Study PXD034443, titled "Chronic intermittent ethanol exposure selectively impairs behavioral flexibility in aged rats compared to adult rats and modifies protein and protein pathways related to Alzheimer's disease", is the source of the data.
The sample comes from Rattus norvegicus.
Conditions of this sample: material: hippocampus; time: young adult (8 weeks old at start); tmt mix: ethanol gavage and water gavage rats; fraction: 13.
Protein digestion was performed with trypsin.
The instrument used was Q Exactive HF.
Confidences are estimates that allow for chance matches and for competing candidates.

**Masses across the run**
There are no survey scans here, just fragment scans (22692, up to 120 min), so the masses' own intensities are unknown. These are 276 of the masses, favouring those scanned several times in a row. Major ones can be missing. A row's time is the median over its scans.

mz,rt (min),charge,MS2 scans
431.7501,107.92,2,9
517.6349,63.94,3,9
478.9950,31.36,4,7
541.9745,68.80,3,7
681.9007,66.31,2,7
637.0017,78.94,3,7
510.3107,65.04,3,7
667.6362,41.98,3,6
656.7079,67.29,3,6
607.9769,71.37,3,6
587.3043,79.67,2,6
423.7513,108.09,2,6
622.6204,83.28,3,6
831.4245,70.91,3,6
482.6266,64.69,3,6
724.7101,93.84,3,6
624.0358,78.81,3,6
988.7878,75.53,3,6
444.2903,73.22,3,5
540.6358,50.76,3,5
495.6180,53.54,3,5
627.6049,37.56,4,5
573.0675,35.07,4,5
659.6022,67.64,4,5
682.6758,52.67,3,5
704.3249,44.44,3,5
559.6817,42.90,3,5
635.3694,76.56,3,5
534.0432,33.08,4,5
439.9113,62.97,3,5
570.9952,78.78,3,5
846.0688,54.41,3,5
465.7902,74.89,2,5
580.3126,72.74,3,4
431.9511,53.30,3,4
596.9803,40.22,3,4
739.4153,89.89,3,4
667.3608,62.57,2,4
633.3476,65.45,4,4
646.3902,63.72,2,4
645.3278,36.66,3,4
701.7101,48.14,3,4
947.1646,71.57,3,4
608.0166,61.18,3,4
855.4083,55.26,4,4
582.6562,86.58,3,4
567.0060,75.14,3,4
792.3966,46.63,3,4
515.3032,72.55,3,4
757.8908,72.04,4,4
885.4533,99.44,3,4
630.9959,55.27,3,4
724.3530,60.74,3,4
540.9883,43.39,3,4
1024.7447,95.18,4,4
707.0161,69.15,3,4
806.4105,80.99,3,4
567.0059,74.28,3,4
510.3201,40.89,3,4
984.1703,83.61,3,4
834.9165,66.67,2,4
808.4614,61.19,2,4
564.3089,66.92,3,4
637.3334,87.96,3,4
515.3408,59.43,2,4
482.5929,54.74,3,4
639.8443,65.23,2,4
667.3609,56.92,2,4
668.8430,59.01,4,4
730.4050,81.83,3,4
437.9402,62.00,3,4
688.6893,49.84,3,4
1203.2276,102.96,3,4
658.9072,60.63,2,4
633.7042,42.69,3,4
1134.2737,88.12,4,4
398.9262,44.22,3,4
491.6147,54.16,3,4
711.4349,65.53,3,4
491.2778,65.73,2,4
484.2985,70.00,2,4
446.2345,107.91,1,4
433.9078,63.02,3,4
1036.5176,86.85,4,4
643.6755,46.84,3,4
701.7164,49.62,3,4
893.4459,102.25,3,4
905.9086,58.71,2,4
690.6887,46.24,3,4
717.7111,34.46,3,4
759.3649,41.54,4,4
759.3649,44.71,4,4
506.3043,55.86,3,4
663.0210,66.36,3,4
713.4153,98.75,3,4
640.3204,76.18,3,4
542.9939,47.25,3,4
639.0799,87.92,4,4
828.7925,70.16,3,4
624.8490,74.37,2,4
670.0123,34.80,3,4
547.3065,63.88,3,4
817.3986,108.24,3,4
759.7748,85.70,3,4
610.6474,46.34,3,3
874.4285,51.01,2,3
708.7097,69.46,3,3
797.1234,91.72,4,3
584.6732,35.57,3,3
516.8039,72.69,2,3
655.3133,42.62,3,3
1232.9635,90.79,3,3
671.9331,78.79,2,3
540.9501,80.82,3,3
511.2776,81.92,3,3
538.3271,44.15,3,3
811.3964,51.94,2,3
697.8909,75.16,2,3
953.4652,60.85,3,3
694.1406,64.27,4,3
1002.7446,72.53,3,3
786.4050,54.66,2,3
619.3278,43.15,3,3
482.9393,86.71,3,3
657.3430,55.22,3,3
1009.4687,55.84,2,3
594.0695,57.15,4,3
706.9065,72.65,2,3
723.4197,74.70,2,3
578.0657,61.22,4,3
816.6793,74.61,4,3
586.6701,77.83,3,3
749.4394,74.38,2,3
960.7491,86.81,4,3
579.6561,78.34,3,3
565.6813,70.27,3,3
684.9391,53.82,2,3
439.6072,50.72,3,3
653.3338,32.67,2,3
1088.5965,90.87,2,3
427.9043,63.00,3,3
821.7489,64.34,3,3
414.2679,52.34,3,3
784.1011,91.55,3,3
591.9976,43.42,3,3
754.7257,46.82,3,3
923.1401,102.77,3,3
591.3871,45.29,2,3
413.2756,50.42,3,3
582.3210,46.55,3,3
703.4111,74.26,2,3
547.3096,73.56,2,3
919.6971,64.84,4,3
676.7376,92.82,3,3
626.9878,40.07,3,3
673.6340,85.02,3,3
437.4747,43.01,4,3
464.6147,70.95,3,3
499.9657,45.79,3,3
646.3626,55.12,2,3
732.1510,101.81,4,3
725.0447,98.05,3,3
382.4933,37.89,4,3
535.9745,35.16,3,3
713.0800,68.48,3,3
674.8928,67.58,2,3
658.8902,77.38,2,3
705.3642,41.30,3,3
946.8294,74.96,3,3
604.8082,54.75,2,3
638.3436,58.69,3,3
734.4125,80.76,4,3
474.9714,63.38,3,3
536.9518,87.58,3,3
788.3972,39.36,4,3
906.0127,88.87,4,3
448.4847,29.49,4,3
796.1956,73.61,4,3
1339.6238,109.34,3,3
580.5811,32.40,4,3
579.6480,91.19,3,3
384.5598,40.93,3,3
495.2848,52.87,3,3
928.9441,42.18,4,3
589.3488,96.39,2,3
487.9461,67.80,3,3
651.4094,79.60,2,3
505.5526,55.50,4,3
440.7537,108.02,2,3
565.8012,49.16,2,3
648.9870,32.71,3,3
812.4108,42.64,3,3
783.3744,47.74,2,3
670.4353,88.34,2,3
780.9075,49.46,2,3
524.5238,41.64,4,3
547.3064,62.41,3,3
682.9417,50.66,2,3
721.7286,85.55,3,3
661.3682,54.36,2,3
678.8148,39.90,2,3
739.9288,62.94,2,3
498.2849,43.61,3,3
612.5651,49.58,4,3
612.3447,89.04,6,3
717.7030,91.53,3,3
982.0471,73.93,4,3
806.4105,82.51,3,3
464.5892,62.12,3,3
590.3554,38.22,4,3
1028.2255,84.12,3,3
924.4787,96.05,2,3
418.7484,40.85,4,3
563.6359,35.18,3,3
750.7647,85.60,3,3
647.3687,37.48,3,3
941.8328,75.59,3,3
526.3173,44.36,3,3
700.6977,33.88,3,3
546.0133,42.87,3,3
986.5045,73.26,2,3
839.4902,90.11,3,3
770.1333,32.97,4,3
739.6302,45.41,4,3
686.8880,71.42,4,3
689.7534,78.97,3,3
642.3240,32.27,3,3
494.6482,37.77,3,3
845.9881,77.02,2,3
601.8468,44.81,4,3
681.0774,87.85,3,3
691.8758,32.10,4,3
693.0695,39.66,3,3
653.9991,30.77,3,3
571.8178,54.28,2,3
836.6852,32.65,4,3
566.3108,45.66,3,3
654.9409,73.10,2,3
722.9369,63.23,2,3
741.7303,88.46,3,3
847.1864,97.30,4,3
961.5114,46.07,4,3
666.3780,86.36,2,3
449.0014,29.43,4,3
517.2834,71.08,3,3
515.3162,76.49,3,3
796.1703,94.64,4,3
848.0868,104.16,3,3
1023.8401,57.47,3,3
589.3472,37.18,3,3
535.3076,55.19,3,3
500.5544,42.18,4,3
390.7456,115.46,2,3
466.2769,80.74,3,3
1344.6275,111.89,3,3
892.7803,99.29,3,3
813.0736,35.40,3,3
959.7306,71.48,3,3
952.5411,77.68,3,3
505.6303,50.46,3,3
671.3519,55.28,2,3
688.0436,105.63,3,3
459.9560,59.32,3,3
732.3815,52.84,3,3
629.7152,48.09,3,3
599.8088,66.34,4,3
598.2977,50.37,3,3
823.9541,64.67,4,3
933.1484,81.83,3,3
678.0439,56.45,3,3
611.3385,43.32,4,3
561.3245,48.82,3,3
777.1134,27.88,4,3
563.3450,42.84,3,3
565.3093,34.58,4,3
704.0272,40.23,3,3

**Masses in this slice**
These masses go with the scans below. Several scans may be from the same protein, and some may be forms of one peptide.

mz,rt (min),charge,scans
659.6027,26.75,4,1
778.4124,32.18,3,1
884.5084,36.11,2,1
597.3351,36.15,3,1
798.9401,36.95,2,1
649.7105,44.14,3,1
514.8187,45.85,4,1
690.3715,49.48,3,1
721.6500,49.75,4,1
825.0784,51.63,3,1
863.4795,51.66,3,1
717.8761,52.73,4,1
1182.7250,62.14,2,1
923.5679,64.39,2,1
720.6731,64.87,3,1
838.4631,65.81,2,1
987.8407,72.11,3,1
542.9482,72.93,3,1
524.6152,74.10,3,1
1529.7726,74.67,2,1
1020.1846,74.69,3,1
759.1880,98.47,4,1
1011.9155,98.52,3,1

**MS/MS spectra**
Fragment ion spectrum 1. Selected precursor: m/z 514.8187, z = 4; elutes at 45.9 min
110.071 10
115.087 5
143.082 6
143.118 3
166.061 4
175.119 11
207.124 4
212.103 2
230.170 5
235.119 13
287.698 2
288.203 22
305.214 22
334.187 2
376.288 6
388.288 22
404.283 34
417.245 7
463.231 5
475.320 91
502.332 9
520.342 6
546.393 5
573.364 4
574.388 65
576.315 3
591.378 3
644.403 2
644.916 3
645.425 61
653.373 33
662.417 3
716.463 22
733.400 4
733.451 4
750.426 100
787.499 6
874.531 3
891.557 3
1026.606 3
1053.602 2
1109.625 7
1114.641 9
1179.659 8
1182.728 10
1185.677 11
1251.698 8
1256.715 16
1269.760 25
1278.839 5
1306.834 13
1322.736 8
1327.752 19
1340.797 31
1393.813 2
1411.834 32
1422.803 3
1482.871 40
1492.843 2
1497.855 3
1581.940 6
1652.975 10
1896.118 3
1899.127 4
Candidates:
  (tmtpro)-VAVAAASK(tmtpro)PHVEIR	0.99
Annotated peaks: {"750.426": "y(6)", "475.320": "b(2)", "574.388": "b(3)", "645.425": "b(4)", "1482.871": "y(11)", "404.283": "b(1)", "653.373": "y(5)", "1411.834": "y(10)", "1340.797": "y(9)", "1269.760": "y(8)", "305.214": "tag ion", "288.203": "y(2)", "716.463": "b(5)", "235.119": "int. PH", "1306.834": "b(8)", "175.119": "y(1)", "1652.975": "y(13)", "1182.728": "y(7)", "110.071": "immonium H", "502.332": "int. SK(tmtpro)-H2O", "417.245": "y(3)", "376.288": "a(1)", "520.342": "int. SK(tmtpro)", "1581.940": "y(12)", "787.499": "b(6)", "143.082": "int. AA", "1278.839": "a(8)", "115.087": "int. AA-CO", "546.393": "a(3)", "463.231": "int. PHVE", "573.364": "int. ASK(tmtpro)-H2O", "733.400": "y(6)-NH3", "207.124": "int. PH-CO", "576.315": "int. PHVEI", "591.378": "int. ASK(tmtpro)", "662.417": "int. AASK(tmtpro)", "874.531": "b(7)", "644.916": "b(8)-H2O(2+)", "1393.813": "y(10)-H2O", "334.187": "int. PHV"}

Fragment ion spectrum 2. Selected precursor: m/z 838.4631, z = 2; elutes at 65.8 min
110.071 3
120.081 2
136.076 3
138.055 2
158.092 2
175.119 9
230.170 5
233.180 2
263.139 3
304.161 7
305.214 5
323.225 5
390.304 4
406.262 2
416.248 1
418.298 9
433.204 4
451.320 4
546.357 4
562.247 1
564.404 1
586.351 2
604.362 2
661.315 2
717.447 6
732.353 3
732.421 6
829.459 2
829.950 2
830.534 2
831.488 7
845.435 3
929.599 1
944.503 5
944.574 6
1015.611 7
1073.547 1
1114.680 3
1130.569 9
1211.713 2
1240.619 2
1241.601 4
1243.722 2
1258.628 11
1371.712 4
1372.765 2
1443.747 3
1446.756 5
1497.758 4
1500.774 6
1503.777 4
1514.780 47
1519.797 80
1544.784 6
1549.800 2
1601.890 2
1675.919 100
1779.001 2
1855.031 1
Candidates:
  (tmtpro)-LQGEVLAVEEER	0.99
Annotated peaks: {"1675.919": "prec", "1258.628": "y(11)", "175.119": "y(1)", "418.298": "b(1)", "1130.569": "y(10)", "831.488": "b(5)", "304.161": "y(2)", "1015.611": "b(7)", "944.574": "b(6)", "732.421": "b(4)", "944.503": "y(8)", "305.214": "tag ion", "433.204": "y(3)", "390.304": "a(1)", "546.357": "b(2)", "1241.601": "y(11)-NH3", "845.435": "y(7)", "732.353": "y(6)", "1114.680": "b(8)", "829.950": "prec-NH3(2+)", "1243.722": "b(9)", "1240.619": "y(11)-H2O", "661.315": "y(5)", "829.459": "prec-H2O(2+)", "586.351": "b(3)-NH3", "158.092": "y(1)-NH3", "1372.765": "b(10)", "1073.547": "y(9)", "562.247": "y(4)"}

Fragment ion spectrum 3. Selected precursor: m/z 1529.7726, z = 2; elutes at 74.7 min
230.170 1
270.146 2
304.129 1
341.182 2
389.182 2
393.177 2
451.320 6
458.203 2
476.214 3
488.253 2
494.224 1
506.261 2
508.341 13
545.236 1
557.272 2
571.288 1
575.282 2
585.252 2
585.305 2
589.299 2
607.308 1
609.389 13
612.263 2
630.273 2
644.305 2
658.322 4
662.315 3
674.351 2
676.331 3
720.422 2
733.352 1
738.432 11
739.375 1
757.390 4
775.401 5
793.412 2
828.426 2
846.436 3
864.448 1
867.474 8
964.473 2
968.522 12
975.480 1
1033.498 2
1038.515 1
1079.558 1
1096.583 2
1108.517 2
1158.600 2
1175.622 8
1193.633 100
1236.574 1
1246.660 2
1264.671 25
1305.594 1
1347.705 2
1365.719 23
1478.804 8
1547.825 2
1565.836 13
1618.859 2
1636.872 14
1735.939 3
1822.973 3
Candidates:
  LSSFATSVAEDQSVASLTAPQTEETGK(tmtpro)	0.99
Annotated peaks: {"1193.633": "y(8)", "1264.671": "y(9)", "1365.719": "y(10)", "1636.872": "y(13)", "609.389": "y(3)", "508.341": "y(2)", "1565.836": "y(12)", "968.522": "y(6)", "738.432": "y(4)", "1478.804": "y(11)", "1175.622": "y(8)-H2O", "867.474": "y(5)", "451.320": "y(1)", "775.401": "b(8)-H2O", "676.331": "b(7)-H2O", "1735.939": "y(14)", "1822.973": "y(15)", "846.436": "b(9)-H2O", "589.299": "b(6)-H2O", "1246.660": "y(9)-H2O", "1096.583": "y(7)", "270.146": "b(3)-H2O", "1347.705": "y(10)-H2O", "393.177": "int. SSFA", "1618.859": "y(13)-H2O", "506.261": "b(5)", "1547.825": "y(12)-H2O", "720.422": "y(4)-H2O", "585.252": "int. PQTEE", "793.412": "b(8)", "488.253": "b(5)-H2O", "1108.517": "b(11)", "1079.558": "y(7)-NH3", "1305.594": "b(13)-H2O", "1236.574": "b(12)", "607.308": "b(6)", "975.480": "b(10)-H2O", "864.448": "b(9)"}

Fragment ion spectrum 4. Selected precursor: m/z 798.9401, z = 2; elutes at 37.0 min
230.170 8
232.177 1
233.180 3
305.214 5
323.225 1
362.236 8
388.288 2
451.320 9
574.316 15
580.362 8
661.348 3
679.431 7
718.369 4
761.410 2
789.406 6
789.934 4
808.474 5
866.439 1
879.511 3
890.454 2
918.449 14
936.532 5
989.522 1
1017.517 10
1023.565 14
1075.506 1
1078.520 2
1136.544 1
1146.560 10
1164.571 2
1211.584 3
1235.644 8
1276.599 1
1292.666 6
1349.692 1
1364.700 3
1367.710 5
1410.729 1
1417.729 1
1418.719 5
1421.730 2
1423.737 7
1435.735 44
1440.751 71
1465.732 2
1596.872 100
Candidates:
  (tmtpro)-GPDSGAEVEK(tmtpro)	0.99
Annotated peaks: {"1596.872": "prec", "574.316": "b(3)", "1023.565": "y(7)", "918.449": "b(7)", "1146.560": "b(9)", "1017.517": "b(8)", "451.320": "y(1)", "580.362": "y(2)", "362.236": "b(1)", "1235.644": "y(9)", "679.431": "y(3)", "789.406": "b(6)", "305.214": "tag ion", "936.532": "y(6)", "808.474": "y(4)", "718.369": "b(5)", "789.934": "prec-H2O(2+)", "661.348": "b(4)", "879.511": "y(5)", "890.454": "a(7)", "761.410": "a(6)", "989.522": "a(8)"}

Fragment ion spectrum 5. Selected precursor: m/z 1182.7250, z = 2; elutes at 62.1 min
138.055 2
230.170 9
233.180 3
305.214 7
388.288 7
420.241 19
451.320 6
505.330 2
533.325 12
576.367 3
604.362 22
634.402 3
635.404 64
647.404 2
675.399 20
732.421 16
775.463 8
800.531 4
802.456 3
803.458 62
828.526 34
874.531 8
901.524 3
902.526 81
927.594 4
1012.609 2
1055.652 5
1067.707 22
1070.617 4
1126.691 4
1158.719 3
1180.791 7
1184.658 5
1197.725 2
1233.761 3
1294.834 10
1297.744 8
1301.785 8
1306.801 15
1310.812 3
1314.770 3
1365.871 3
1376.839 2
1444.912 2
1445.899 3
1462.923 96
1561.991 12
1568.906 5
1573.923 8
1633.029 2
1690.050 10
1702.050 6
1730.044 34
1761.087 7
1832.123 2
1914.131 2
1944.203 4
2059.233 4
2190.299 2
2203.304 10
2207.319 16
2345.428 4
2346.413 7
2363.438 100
Candidates:
  (tmtpro)-DLAAGAVPANLK(tmtpro)PSK(tmtpro)	0.99
Annotated peaks: {"1462.923": "y(8)", "902.526": "b(7)", "635.404": "y(3)", "803.458": "b(6)", "828.526": "int. PANLK(tmtpro)", "1730.044": "b(12)", "1067.707": "y(4)", "604.362": "b(3)", "675.399": "b(4)", "420.241": "b(1)", "732.421": "b(5)", "533.325": "b(2)", "1561.991": "y(9)", "1690.050": "y(11)", "1294.834": "y(6)", "1297.744": "b(11)", "874.531": "a(7)", "775.463": "a(6)", "305.214": "tag ion", "1180.791": "y(5)", "1761.087": "y(12)", "1702.050": "a(12)", "451.320": "y(1)", "1184.658": "b(10)", "1070.617": "b(9)", "1445.899": "y(8)-NH3", "1365.871": "y(7)", "576.367": "a(3)", "1832.123": "y(13)", "1633.029": "y(10)", "1914.131": "b(14)", "505.330": "a(2)", "1444.912": "y(8)-H2O", "647.404": "a(4)"}

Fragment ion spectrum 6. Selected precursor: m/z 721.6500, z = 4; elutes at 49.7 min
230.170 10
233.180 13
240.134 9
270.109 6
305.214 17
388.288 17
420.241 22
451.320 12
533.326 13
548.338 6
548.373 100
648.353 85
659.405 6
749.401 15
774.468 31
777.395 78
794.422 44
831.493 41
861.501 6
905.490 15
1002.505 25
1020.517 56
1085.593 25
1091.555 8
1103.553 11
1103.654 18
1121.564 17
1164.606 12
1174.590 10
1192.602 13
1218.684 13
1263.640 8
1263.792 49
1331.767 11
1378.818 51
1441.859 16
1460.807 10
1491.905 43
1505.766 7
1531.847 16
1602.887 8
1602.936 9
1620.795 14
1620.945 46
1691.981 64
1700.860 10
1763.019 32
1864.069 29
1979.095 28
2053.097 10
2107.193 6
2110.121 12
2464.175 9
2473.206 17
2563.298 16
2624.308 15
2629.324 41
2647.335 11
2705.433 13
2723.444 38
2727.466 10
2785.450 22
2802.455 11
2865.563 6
Candidates:
  DLDEK(tmtpro)DTAAELDK(tmtpro)GPEPK(tmtpro)	0.99
Annotated peaks: {"548.373": "y(2)", "1691.981": "y(10)", "1020.517": "b(6)", "1378.818": "y(7)", "1263.792": "y(6)", "1620.945": "y(9)", "1491.905": "y(8)", "831.493": "y(5)", "1763.019": "y(11)", "774.468": "y(4)", "1864.069": "y(12)", "1979.095": "y(13)", "1002.505": "b(6)-H2O", "1121.564": "b(7)", "305.214": "tag ion", "905.490": "b(5)", "1620.795": "b(12)", "1192.602": "b(8)", "451.320": "y(1)", "1164.606": "a(8)", "2110.121": "b(14)", "1103.553": "b(7)-H2O", "1174.590": "b(8)-H2O", "2053.097": "b(13)", "1602.936": "y(9)-H2O", "1263.640": "b(9)", "1505.766": "b(11)", "548.338": "int. K(tmtpro)D", "659.405": "y(3)-H2O"}

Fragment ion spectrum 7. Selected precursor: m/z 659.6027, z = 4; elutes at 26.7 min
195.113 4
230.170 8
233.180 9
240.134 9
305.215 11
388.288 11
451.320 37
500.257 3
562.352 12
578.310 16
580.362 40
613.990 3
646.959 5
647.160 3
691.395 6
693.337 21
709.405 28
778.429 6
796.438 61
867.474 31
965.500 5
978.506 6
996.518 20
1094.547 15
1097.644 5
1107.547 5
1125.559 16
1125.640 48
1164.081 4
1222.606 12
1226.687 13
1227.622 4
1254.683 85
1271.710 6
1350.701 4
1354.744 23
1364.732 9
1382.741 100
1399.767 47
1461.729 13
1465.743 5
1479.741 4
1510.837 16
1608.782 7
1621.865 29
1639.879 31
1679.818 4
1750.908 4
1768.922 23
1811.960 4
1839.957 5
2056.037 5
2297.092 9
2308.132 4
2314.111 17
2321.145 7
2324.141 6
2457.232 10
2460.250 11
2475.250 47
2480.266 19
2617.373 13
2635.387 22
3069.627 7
Candidates:
  GTDDK(tmtpro)EQK(tmtpro)EEASEEK(tmtpro)	0.99
Annotated peaks: {"796.438": "y(4)", "580.362": "y(2)", "451.320": "y(1)", "867.474": "y(5)", "1639.879": "b(9)", "1621.865": "b(9)-H2O", "709.405": "y(3)", "1768.922": "b(10)", "2635.387": "prec", "996.518": "y(6)", "1510.837": "b(8)", "1125.559": "y(7)", "562.352": "y(2)-H2O", "305.215": "tag ion", "978.506": "y(6)-H2O", "691.395": "y(3)-H2O", "778.429": "y(4)-H2O", "1107.547": "y(7)-H2O", "1839.957": "b(11)", "2056.037": "b(13)", "1811.960": "a(11)", "1750.908": "b(10)-H2O", "613.990": "b(11)(3+)"}

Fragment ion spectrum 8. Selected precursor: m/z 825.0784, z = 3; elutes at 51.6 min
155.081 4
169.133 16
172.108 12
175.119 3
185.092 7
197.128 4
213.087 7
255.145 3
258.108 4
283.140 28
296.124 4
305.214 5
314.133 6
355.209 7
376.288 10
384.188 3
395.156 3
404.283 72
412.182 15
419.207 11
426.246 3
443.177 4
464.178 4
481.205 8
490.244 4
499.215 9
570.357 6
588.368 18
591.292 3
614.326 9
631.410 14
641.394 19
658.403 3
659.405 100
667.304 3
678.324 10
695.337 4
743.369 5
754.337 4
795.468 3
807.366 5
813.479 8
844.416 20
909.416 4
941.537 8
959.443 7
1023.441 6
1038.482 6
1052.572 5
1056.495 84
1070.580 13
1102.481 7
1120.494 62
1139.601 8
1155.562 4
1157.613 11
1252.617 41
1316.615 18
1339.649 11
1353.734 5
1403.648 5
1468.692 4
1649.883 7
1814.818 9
Candidates:
  (tmtpro)-VPSAPGQESPVPDTESTAPM(ox)R	0.99
Annotated peaks: {"659.405": "b(4)", "1056.495": "y(10)-CH4SO", "404.283": "b(1)", "1120.494": "y(10)", "1252.617": "y(12)-CH4SO", "283.140": "int. PGQ", "844.416": "y(8)-CH4SO", "641.394": "b(4)-H2O", "588.368": "b(3)", "1316.615": "y(12)", "169.133": "int. PV-CO", "412.182": "int. PGQE", "631.410": "a(4)", "1070.580": "b(8)", "1157.613": "b(9)", "419.207": "y(3)", "1339.649": "y(13)-CH4SO", "376.288": "a(1)", "678.324": "y(6)", "614.326": "y(6)-CH4SO", "499.215": "int. PGQES", "1814.818": "y(17)", "813.479": "b(6)", "1139.601": "b(9)-H2O", "941.537": "b(7)", "1102.481": "y(10)-H2O", "355.209": "y(3)-CH4SO", "213.087": "int. PD", "185.092": "int. PS", "959.443": "y(9)-CH4SO", "1023.441": "y(9)", "570.357": "b(3)-H2O", "314.133": "int. ESP", "1353.734": "b(11)", "1052.572": "b(8)-H2O", "807.366": "y(7)", "1403.648": "y(13)", "305.214": "tag ion", "743.369": "y(7)-CH4SO", "1155.562": "y(11)-CH4SO", "155.081": "int. PG", "197.128": "int. PV", "443.177": "int. PDTE", "258.108": "int. QE", "490.244": "y(4)", "1468.692": "y(14)-CH4SO", "296.124": "int. ESP-H2O", "175.119": "y(1)", "591.292": "y(5)", "426.246": "y(4)-CH4SO", "795.468": "b(6)-H2O"}

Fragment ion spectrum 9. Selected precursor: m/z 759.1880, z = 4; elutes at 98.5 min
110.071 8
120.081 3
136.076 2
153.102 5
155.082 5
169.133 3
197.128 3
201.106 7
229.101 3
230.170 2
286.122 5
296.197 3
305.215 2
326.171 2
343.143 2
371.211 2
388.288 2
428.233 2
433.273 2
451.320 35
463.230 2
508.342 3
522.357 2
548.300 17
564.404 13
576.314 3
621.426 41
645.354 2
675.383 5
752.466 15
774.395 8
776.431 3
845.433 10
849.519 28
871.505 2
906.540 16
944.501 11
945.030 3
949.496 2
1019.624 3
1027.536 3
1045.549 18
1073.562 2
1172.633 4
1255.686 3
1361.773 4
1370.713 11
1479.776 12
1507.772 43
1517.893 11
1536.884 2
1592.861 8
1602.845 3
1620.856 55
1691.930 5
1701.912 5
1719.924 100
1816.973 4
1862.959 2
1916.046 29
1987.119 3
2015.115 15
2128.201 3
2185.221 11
Candidates:
  (tmtpro)-QDPEAVTPLDHLVPVVLGPMGLK(tmtpro)	0.99
Annotated peaks: {"1719.924": "b(13)", "1620.856": "b(12)", "1507.772": "b(11)", "621.426": "y(3)", "451.320": "y(1)", "1916.046": "b(15)", "849.519": "y(5)", "1045.549": "b(7)", "548.300": "b(2)", "906.540": "y(6)", "2015.115": "b(16)", "752.466": "y(4)", "564.404": "y(2)", "1479.776": "a(11)", "1370.713": "b(10)", "2185.221": "b(18)", "944.501": "b(6)", "845.433": "b(5)", "774.395": "b(4)", "1592.861": "a(12)", "110.071": "immonium H", "201.106": "int. PM-CO", "286.122": "int. GPM", "1701.912": "b(13)-H2O", "155.082": "int. GP", "675.383": "int. PLDHLV", "1691.930": "a(13)", "1816.973": "b(14)", "229.101": "int. PM", "1987.119": "a(16)", "197.128": "int. VP", "2128.201": "b(17)", "296.197": "int. VPV", "1602.845": "b(12)-H2O", "1255.686": "b(9)", "169.133": "int. VP-CO", "1019.624": "y(7)", "576.314": "int. PLDHL", "1027.536": "b(7)-H2O", "305.215": "tag ion", "433.273": "b(1)", "326.171": "int. PLD", "463.230": "int. PLDH", "343.143": "int. GPMG", "645.354": "b(3)"}

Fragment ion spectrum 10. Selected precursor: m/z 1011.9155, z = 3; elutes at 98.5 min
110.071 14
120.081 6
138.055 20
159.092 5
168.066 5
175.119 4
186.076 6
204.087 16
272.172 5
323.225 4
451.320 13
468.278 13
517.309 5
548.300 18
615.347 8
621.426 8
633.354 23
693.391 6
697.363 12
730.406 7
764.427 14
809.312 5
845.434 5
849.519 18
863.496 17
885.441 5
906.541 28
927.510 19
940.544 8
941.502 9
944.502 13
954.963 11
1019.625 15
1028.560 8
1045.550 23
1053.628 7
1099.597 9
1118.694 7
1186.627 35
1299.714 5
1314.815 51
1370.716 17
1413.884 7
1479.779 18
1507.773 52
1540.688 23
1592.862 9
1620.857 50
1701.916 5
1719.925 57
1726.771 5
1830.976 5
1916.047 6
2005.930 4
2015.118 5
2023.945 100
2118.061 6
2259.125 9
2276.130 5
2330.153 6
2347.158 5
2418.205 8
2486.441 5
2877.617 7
The same neutral mass as scan 9, in a different charge state and at about the same time. The peaks in common include that scan's b(13), b(15), b(16), y(1), y(3), y(5), y(6) and y(7).
Candidates:
  (tmtpro)-QDPEAVTPLDHLVPVVLGPMGLK(tmtpro)	0.99
Annotated peaks: {"1719.925": "b(13)", "1507.773": "b(11)", "1314.815": "y(10)", "1620.857": "b(12)", "906.541": "y(6)", "1045.550": "b(7)", "849.519": "y(5)", "548.300": "b(2)", "1479.779": "a(11)", "1370.716": "b(10)", "1019.625": "y(7)", "110.071": "immonium H", "451.320": "y(1)", "944.502": "b(6)", "1592.862": "a(12)", "621.426": "y(3)", "1118.694": "y(8)", "1413.884": "y(11)", "1916.047": "b(15)", "2015.118": "b(16)", "2486.441": "y(21)", "845.434": "b(5)", "1701.916": "b(13)-H2O"}

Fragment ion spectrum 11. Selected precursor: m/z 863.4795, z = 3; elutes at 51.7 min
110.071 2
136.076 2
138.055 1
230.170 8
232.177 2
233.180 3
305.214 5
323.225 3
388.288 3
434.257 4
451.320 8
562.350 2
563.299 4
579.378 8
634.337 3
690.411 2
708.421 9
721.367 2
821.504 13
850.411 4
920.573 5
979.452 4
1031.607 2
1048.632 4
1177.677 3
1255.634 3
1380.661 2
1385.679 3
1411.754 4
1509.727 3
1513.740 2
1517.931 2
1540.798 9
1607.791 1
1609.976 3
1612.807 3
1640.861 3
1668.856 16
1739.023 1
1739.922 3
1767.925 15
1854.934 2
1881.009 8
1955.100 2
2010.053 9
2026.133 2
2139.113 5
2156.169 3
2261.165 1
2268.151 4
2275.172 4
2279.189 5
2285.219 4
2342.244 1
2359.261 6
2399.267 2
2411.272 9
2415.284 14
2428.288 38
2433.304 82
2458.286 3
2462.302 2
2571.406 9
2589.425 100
Candidates:
  (tmtpro)-EEASEEK(tmtpro)EQVLEQK(tmtpro)	0.99
Annotated peaks: {"1668.856": "b(9)", "1767.925": "b(10)", "821.504": "y(4)", "708.421": "y(3)", "1540.798": "b(8)", "2010.053": "b(12)", "451.320": "y(1)", "1881.009": "b(11)", "579.378": "y(2)", "305.214": "tag ion", "920.573": "y(5)", "1048.632": "y(6)", "1411.754": "b(7)", "434.257": "b(1)", "563.299": "b(2)", "979.452": "b(6)", "850.411": "b(5)", "1177.677": "y(7)", "1640.861": "a(9)", "634.337": "b(3)", "1609.976": "y(8)", "1739.922": "a(10)", "1031.607": "y(6)-NH3", "721.367": "b(4)", "1955.100": "y(11)", "690.411": "y(3)-H2O", "562.350": "y(2)-NH3", "2026.133": "y(12)", "1739.023": "y(9)"}

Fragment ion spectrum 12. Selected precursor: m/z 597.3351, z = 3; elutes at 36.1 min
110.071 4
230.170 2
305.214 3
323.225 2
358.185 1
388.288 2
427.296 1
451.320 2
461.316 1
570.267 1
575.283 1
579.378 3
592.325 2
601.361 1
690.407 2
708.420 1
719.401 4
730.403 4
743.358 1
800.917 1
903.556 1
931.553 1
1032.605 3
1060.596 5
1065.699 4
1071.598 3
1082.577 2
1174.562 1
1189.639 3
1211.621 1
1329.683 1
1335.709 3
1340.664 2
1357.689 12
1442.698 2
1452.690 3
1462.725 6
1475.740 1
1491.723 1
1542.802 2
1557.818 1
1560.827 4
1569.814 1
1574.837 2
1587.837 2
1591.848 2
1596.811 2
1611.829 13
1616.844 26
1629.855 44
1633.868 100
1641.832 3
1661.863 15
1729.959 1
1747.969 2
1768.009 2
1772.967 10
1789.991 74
Candidates:
  (tmtpro)-REEVLEEGAK(tmtpro), carrying a sodium ion in place of a proton (+21.982 Da) at an undetermined site	0.40
Annotated peaks: {"1789.991": "prec", "1060.596": "b(6)", "730.403": "y(4)", "719.401": "b(3)", "1071.598": "y(7)", "1032.605": "a(6)", "579.378": "y(3)", "305.214": "tag ion", "451.320": "y(1)", "1329.683": "y(9)", "1211.621": "b(7)", "461.316": "b(1)", "903.556": "a(5)", "931.553": "b(5)"}

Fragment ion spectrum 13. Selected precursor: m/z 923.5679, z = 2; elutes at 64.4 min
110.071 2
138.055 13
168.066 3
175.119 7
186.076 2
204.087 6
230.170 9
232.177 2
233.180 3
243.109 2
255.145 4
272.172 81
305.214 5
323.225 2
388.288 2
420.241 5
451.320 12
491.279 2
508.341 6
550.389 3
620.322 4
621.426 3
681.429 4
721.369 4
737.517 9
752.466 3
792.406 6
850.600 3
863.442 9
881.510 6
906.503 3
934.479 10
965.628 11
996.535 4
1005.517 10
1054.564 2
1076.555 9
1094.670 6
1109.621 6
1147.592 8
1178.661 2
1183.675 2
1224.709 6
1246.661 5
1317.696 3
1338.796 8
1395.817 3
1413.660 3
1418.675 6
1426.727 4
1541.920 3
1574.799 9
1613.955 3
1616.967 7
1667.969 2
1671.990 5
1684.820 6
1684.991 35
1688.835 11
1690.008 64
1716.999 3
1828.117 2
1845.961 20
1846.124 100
Candidates:
  (tmtpro)-K(tmtpro)LDEMLGK(tmtpro)	0.90
Annotated peaks: {"1846.124": "prec", "451.320": "y(1)", "965.628": "b(3)", "737.517": "b(1)", "1338.796": "b(6)", "1094.670": "b(4)", "881.510": "y(5)", "508.341": "y(2)", "1109.621": "y(7)", "305.214": "tag ion", "996.535": "y(6)", "850.600": "b(2)", "752.466": "y(4)", "1395.817": "b(7)", "621.426": "y(3)"}

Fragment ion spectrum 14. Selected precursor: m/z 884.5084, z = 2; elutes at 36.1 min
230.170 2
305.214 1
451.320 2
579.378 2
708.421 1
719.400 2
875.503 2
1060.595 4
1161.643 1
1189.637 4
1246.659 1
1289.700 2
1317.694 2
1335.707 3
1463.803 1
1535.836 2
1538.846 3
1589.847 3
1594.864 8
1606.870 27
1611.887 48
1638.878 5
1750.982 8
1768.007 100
Candidates:
  (tmtpro)-REEVLEEGAK(tmtpro)	0.90
Annotated peaks: {"1768.007": "prec", "1189.637": "b(7)", "1060.595": "b(6)", "579.378": "y(3)", "1317.694": "b(9)", "451.320": "y(1)", "719.400": "b(3)", "875.503": "prec-H2O(2+)", "1289.700": "y(9)-H2O", "708.421": "y(4)", "1161.643": "a(7)", "1246.659": "b(8)", "305.214": "tag ion"}

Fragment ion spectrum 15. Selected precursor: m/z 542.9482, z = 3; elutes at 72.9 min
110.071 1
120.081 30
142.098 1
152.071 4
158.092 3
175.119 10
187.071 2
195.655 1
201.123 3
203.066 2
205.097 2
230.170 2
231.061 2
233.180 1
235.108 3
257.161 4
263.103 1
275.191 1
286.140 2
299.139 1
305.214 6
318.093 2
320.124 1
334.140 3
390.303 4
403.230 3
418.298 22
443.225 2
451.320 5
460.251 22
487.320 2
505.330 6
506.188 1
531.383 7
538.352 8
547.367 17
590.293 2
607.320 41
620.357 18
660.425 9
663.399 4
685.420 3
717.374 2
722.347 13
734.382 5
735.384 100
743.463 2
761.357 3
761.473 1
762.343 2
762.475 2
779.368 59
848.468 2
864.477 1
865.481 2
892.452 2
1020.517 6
Candidates:
  (tmtpro)-LSDDIGDFGEVR	0.99
Annotated peaks: {"735.384": "b(4)", "779.368": "y(7)", "607.320": "y(5)", "120.081": "immonium F", "418.298": "b(1)", "460.251": "y(4)", "620.357": "b(3)", "722.347": "y(6)", "175.119": "y(1)", "505.330": "b(2)", "305.214": "tag ion", "1020.517": "b(7)", "257.161": "y(2)-NH3", "390.303": "a(1)", "235.108": "int. DF-CO", "334.140": "int. FGE", "761.357": "y(7)-H2O", "158.092": "y(1)-NH3", "403.230": "y(3)", "892.452": "y(8)", "318.093": "int. SDD", "717.374": "b(4)-H2O", "487.320": "b(2)-H2O", "203.066": "int. SD", "590.293": "y(5)-NH3", "187.071": "int. GE", "205.097": "int. FG", "286.140": "int. DIG", "762.343": "y(7)-NH3", "443.225": "y(4)-NH3", "848.468": "b(5)", "231.061": "int. DD", "320.124": "int. GDF", "263.103": "int. DF"}

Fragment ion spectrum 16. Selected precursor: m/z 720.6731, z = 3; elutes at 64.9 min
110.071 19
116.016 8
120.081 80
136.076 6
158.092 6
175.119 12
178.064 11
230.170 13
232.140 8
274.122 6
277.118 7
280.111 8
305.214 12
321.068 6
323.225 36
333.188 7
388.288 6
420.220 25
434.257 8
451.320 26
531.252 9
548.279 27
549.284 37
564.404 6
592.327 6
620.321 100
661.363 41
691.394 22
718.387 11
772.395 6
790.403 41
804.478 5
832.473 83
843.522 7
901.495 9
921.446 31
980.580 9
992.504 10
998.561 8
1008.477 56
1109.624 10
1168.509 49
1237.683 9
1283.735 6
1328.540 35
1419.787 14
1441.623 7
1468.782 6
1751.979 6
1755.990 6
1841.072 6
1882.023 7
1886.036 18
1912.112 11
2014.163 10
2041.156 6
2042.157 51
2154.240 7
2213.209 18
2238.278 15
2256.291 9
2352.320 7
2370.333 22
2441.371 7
Candidates:
  (tmtpro)-EDAVLC(cam)C(cam)SMELQSTGR	0.99
Annotated peaks: {"620.321": "b(3)", "832.473": "b(5)", "1008.477": "y(9)", "1168.509": "y(10)", "661.363": "y(6)", "790.403": "y(7)", "549.284": "b(2)", "1328.540": "y(11)", "921.446": "y(8)", "548.279": "y(5)", "420.220": "y(4)", "175.119": "y(1)", "305.214": "tag ion", "992.504": "b(6)", "531.252": "y(5)-NH3", "232.140": "y(2)", "434.257": "b(1)", "1441.623": "y(12)", "333.188": "y(3)", "772.395": "y(7)-H2O", "274.122": "int. LC(cam)", "592.327": "a(3)", "158.092": "y(1)-NH3", "321.068": "int. C(cam)C(cam)", "804.478": "a(5)"}

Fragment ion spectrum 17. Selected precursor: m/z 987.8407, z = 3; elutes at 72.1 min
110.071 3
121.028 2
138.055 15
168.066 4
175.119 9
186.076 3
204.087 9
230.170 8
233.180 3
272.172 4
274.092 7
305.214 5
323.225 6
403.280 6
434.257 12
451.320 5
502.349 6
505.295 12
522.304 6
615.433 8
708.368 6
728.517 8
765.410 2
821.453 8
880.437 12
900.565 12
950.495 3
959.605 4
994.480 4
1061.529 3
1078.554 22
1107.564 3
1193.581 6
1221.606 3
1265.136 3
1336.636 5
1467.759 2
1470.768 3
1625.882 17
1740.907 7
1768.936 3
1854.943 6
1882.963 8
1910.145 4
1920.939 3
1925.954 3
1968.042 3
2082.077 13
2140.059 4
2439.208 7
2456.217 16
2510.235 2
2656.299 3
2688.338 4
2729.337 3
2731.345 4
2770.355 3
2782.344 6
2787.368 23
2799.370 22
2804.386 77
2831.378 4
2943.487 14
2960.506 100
Candidates:
  (tmtpro)-Q(deam)APYDNLNDK(tmtpro)DQELGEYLAR	0.99
Annotated peaks: {"1078.554": "y(9)", "1625.882": "y(11)", "2082.077": "y(15)", "880.437": "b(5)", "434.257": "b(1)", "505.295": "b(2)", "175.119": "y(1)", "821.453": "y(7)", "1740.907": "y(12)", "2439.208": "y(18)-H2O", "1854.943": "y(13)", "1193.581": "y(10)", "708.368": "y(6)", "522.304": "y(4)", "1336.636": "b(9)", "305.214": "tag ion", "994.480": "b(6)", "1221.606": "b(8)", "950.495": "y(8)", "1107.564": "b(7)", "1968.042": "y(14)", "2770.355": "b(19)-NH3", "1061.529": "y(9)-NH3", "1768.936": "b(10)", "765.410": "b(4)", "2510.235": "y(19)-H2O"}

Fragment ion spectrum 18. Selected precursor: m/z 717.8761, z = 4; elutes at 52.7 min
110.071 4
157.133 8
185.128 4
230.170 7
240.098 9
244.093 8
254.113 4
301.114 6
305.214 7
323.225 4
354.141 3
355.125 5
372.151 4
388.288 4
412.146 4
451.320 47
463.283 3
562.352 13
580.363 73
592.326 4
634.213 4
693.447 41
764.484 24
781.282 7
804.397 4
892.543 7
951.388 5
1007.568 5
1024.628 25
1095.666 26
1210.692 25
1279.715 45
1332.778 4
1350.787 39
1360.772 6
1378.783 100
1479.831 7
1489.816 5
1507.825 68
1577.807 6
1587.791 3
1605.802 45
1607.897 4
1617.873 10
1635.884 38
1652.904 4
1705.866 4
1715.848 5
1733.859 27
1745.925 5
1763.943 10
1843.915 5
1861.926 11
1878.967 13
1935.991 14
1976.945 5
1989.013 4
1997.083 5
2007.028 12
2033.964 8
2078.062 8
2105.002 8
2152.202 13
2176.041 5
Candidates:
  (tmtpro)-SAEK(tmtpro)ADS(ph)VEQQDGAALEK(tmtpro)	0.99
Annotated peaks: {"1378.783": "b(8)-H3PO4", "580.363": "y(2)", "1507.825": "b(9)-H3PO4", "451.320": "y(1)", "1279.715": "b(7)-H3PO4", "1605.802": "b(9)", "693.447": "y(3)", "1635.884": "b(10)-H3PO4", "1733.859": "b(10)", "1095.666": "b(5)", "1210.692": "b(6)", "1024.628": "b(4)", "764.484": "y(4)", "1935.991": "b(13)-H3PO4", "562.352": "y(2)-H2O", "1878.967": "b(12)-H3PO4", "2007.028": "b(14)-H3PO4", "1861.926": "b(11)", "1763.943": "b(11)-H3PO4", "157.133": "int. AL-CO", "2033.964": "b(13)", "244.093": "int. QD", "2078.062": "b(15)-H3PO4", "2105.002": "b(14)", "892.543": "y(6)", "305.214": "tag ion", "1577.807": "a(9)", "301.114": "int. QDG", "1843.915": "b(11)-H2O", "1976.945": "b(12)", "1715.848": "b(10)-H2O", "2176.041": "b(15)", "1007.568": "y(7)", "592.326": "b(3)", "372.151": "int. QQD", "1705.866": "a(10)", "185.128": "int. AL", "463.283": "b(2)", "1587.791": "b(9)-H2O"}

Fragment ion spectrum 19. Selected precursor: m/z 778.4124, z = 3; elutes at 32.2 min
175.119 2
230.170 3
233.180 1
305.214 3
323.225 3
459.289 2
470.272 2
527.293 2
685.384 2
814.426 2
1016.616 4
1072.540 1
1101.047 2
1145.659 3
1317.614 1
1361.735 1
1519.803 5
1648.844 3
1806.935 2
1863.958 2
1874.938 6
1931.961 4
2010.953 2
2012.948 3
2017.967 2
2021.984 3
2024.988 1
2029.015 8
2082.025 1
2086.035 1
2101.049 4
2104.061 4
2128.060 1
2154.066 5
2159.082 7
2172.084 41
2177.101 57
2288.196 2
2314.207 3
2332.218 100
Candidates:
  (tmtpro)-PGPEEGTSEEGK(tmtpro)GPPTR	0.99
Annotated peaks: {"1874.938": "y(15)", "1519.803": "y(12)", "1931.961": "y(16)", "1016.616": "y(7)", "1648.844": "y(13)", "305.214": "tag ion", "1145.659": "y(8)", "459.289": "b(2)", "527.293": "y(5)", "1863.958": "b(13)", "470.272": "y(4)", "685.384": "b(4)", "814.426": "b(5)", "175.119": "y(1)", "1806.935": "b(12)", "1361.735": "y(10)", "1317.614": "b(10)"}

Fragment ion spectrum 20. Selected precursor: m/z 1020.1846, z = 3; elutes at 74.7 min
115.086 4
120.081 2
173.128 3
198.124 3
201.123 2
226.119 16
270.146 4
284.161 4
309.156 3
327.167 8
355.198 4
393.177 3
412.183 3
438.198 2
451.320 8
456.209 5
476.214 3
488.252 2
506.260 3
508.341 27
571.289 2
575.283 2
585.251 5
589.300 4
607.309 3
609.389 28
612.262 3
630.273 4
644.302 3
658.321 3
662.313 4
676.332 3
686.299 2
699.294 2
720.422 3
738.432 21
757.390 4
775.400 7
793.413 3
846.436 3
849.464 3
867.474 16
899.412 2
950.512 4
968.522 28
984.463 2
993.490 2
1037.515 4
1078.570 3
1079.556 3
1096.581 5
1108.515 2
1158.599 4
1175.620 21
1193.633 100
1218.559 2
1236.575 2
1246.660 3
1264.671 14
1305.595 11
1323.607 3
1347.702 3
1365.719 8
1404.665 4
Same neutral mass as scan 3, at another charge and at about the same time. The peaks in common include scan 3's y(3), y(4), y(5), y(6), y(7), y(8), y(9) and y(10).
Candidates:
  LSSFATSVAEDQSVASLTAPQTEETGK(tmtpro)	0.99
Annotated peaks: {"1193.633": "y(8)", "609.389": "y(3)", "968.522": "y(6)", "508.341": "y(2)", "738.432": "y(4)", "1175.620": "y(8)-H2O", "867.474": "y(5)", "226.119": "int. PQ", "1264.671": "y(9)", "1305.595": "b(13)-H2O", "451.320": "y(1)", "1365.719": "y(10)", "327.167": "int. PQT", "775.400": "b(8)-H2O", "1096.581": "y(7)", "585.251": "int. PQTEE", "456.209": "int. PQTE", "270.146": "b(3)-H2O", "1404.665": "b(14)-H2O", "589.300": "b(6)-H2O", "950.512": "y(6)-H2O", "309.156": "int. PQT-H2O", "720.422": "y(4)-H2O", "676.332": "b(7)-H2O", "198.124": "int. PQ-CO", "393.177": "int. SSFA", "1078.570": "y(7)-H2O", "1079.556": "y(7)-NH3", "1347.702": "y(10)-H2O", "173.128": "a(2)", "849.464": "y(5)-H2O", "846.436": "b(9)-H2O", "1246.660": "y(9)-H2O", "1323.607": "b(13)", "506.260": "b(5)", "793.413": "b(8)", "607.309": "b(6)", "201.123": "b(2)", "1236.575": "b(12)", "686.299": "int. PQTEET", "1108.515": "b(11)", "120.081": "immonium F", "488.252": "b(5)-H2O", "993.490": "b(10)", "1218.559": "b(12)-H2O"}

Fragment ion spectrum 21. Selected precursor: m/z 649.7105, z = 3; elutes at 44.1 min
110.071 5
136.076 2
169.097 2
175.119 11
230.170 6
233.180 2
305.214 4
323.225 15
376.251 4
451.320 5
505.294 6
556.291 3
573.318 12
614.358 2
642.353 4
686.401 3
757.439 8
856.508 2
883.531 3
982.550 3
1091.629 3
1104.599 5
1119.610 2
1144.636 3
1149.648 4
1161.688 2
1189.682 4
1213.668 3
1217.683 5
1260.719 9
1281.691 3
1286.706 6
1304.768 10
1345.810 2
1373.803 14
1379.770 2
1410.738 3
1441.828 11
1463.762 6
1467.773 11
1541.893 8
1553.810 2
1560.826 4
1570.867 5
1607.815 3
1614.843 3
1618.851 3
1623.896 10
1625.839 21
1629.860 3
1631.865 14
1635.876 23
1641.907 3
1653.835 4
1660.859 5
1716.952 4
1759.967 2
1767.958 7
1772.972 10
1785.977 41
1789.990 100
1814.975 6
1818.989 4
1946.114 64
Candidates: not identified

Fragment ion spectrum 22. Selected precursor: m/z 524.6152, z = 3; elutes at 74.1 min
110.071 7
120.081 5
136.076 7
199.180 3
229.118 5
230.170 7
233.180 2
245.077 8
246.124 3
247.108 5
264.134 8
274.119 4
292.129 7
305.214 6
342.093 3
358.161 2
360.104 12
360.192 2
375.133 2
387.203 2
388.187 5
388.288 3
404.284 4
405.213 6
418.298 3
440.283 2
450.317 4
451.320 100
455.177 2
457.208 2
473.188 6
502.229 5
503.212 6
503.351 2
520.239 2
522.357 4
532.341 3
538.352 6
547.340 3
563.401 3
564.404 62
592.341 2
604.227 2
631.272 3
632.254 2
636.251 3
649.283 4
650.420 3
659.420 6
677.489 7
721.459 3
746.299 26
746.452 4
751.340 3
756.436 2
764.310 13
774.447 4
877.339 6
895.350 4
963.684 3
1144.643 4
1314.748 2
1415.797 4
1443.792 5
Candidates:
  QYLDEDMLLK(tmtpro)	0.99
Annotated peaks: {"451.320": "y(1)", "564.404": "y(2)", "746.299": "b(6)-H2O", "764.310": "b(6)", "360.104": "int. DED", "264.134": "a(2)", "245.077": "int. DE", "136.076": "immonium Y", "292.129": "b(2)", "677.489": "y(3)", "305.214": "tag ion", "877.339": "b(7)-H2O", "503.212": "b(4)-NH3", "473.188": "int. LDED", "405.213": "b(3)", "388.187": "b(3)-NH3", "502.229": "b(4)-H2O", "229.118": "int. LD", "274.119": "b(2)-H2O", "649.283": "b(5)", "895.350": "b(7)", "342.093": "int. DED-H2O", "631.272": "b(5)-H2O", "387.203": "b(3)-H2O", "358.161": "int. LDE", "632.254": "b(5)-NH3", "520.239": "b(4)"}

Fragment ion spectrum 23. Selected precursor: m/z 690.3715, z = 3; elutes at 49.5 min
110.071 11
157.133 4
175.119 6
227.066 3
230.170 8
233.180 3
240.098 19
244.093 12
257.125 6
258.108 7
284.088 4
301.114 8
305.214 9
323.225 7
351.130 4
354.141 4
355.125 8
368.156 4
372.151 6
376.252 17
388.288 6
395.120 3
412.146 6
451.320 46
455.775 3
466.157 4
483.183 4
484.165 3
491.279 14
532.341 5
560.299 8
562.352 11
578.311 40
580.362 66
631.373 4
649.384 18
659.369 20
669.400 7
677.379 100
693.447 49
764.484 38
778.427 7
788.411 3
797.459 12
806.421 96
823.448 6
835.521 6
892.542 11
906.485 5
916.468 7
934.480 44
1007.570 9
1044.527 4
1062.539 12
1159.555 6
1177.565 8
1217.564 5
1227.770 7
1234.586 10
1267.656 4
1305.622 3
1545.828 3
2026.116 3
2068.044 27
Compared with scan 18, this peptide measures about 799.38 Da lighter. Recurring here: scan 18's y(1), y(2), y(3), y(4), y(6) and y(7). Shifted by that mass: scan 18's b(9) to 806.421 (b(5) here), b(10) to 934.480 (b(6) here), b(11) to 1062.539 (b(7) here), b(12) to 1177.565 (b(8) here), b(13) to 1234.586 (b(9) here).
Candidates:
  (tmtpro)-ADSVEQQDGAALEK(tmtpro)	0.99
Annotated peaks: {"677.379": "b(4)", "806.421": "b(5)", "580.362": "y(2)", "693.447": "y(3)", "451.320": "y(1)", "934.480": "b(6)", "578.311": "b(3)", "764.484": "y(4)", "659.369": "b(4)-H2O", "240.098": "int. EQ-H2O", "649.384": "a(4)", "376.252": "b(1)", "491.279": "b(2)", "244.093": "int. QD", "1062.539": "b(7)", "892.542": "y(6)", "562.352": "y(2)-H2O", "1234.586": "b(9)", "1007.570": "y(7)", "305.214": "tag ion", "560.299": "b(3)-H2O", "1177.565": "b(8)", "301.114": "int. QDG", "778.427": "a(5)", "258.108": "int. EQ", "916.468": "b(6)-H2O", "372.151": "int. QQD", "1159.555": "b(8)-H2O", "835.521": "y(5)", "257.125": "int. QQ", "1217.564": "b(9)-NH3", "906.485": "a(6)", "1044.527": "b(7)-H2O", "1305.622": "b(10)", "788.411": "b(5)-H2O"}

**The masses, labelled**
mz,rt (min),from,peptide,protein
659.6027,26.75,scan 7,GTDDK(tmtpro)EQK(tmtpro)EEASEEK(tmtpro),Map1a
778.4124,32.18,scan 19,(tmtpro)-PGPEEGTSEEGK(tmtpro)GPPTR,Map1a
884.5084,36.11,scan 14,(tmtpro)-REEVLEEGAK(tmtpro),Map1a
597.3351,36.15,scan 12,"(tmtpro)-REEVLEEGAK(tmtpro), carrying a sodium ion in place of a proton (+21.982 Da) at an undetermined site (only a guess)","Map1a, if the peptide is right"
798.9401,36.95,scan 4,(tmtpro)-GPDSGAEVEK(tmtpro),Map1a
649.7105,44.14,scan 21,unlabelled,-
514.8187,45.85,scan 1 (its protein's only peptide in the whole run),(tmtpro)-VAVAAASK(tmtpro)PHVEIR,Crabp1 (rests on one peptide)
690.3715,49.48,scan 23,(tmtpro)-ADSVEQQDGAALEK(tmtpro),Map1a
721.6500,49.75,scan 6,DLDEK(tmtpro)DTAAELDK(tmtpro)GPEPK(tmtpro),Map1a
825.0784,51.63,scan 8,(tmtpro)-VPSAPGQESPVPDTESTAPM(ox)R,Map1a
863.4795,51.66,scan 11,(tmtpro)-EEASEEK(tmtpro)EQVLEQK(tmtpro),Map1a
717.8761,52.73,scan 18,(tmtpro)-SAEK(tmtpro)ADS(ph)VEQQDGAALEK(tmtpro),Map1a
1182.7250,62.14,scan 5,(tmtpro)-DLAAGAVPANLK(tmtpro)PSK(tmtpro),Map1a
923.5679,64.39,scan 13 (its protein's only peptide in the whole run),(tmtpro)-K(tmtpro)LDEMLGK(tmtpro),Smim12 (rests on one peptide)
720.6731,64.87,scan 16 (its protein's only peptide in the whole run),(tmtpro)-EDAVLC(cam)C(cam)SMELQSTGR,Ctif (rests on one peptide)
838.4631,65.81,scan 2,(tmtpro)-LQGEVLAVEEER,Phldb1
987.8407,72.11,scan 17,(tmtpro)-Q(deam)APYDNLNDK(tmtpro)DQELGEYLAR,Scg2
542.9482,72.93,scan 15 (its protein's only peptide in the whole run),(tmtpro)-LSDDIGDFGEVR,Slc6a9 (rests on one peptide)
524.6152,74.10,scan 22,QYLDEDMLLK(tmtpro),Scg2
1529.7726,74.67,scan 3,LSSFATSVAEDQSVASLTAPQTEETGK(tmtpro),Map1a
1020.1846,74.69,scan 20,LSSFATSVAEDQSVASLTAPQTEETGK(tmtpro),Map1a
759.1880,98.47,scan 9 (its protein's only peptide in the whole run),(tmtpro)-QDPEAVTPLDHLVPVVLGPMGLK(tmtpro),Casp9 (rests on one peptide)
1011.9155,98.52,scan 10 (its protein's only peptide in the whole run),(tmtpro)-QDPEAVTPLDHLVPVVLGPMGLK(tmtpro),Casp9 (rests on one peptide)

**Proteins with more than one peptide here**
- Scans 3, 4, 5, 6, 7, 8, 11, 14, 18, 19, 20 and 23: 11 peptides of Microtubule-associated protein 1A (Map1a, P34926). These scans cover residues 298-312, 337-346, 608-617, 836-862, 1044-1060, 1382-1399, 1493-1514, 1568-1585 and 1776-1796 of its 2774 residues. Scan 12 may belong here too.
- Scans 17 and 22: 2 peptides of Secretogranin-2 (Scg2, P10362). These scans cover residues 493-512 and 585-594 of its 619 residues.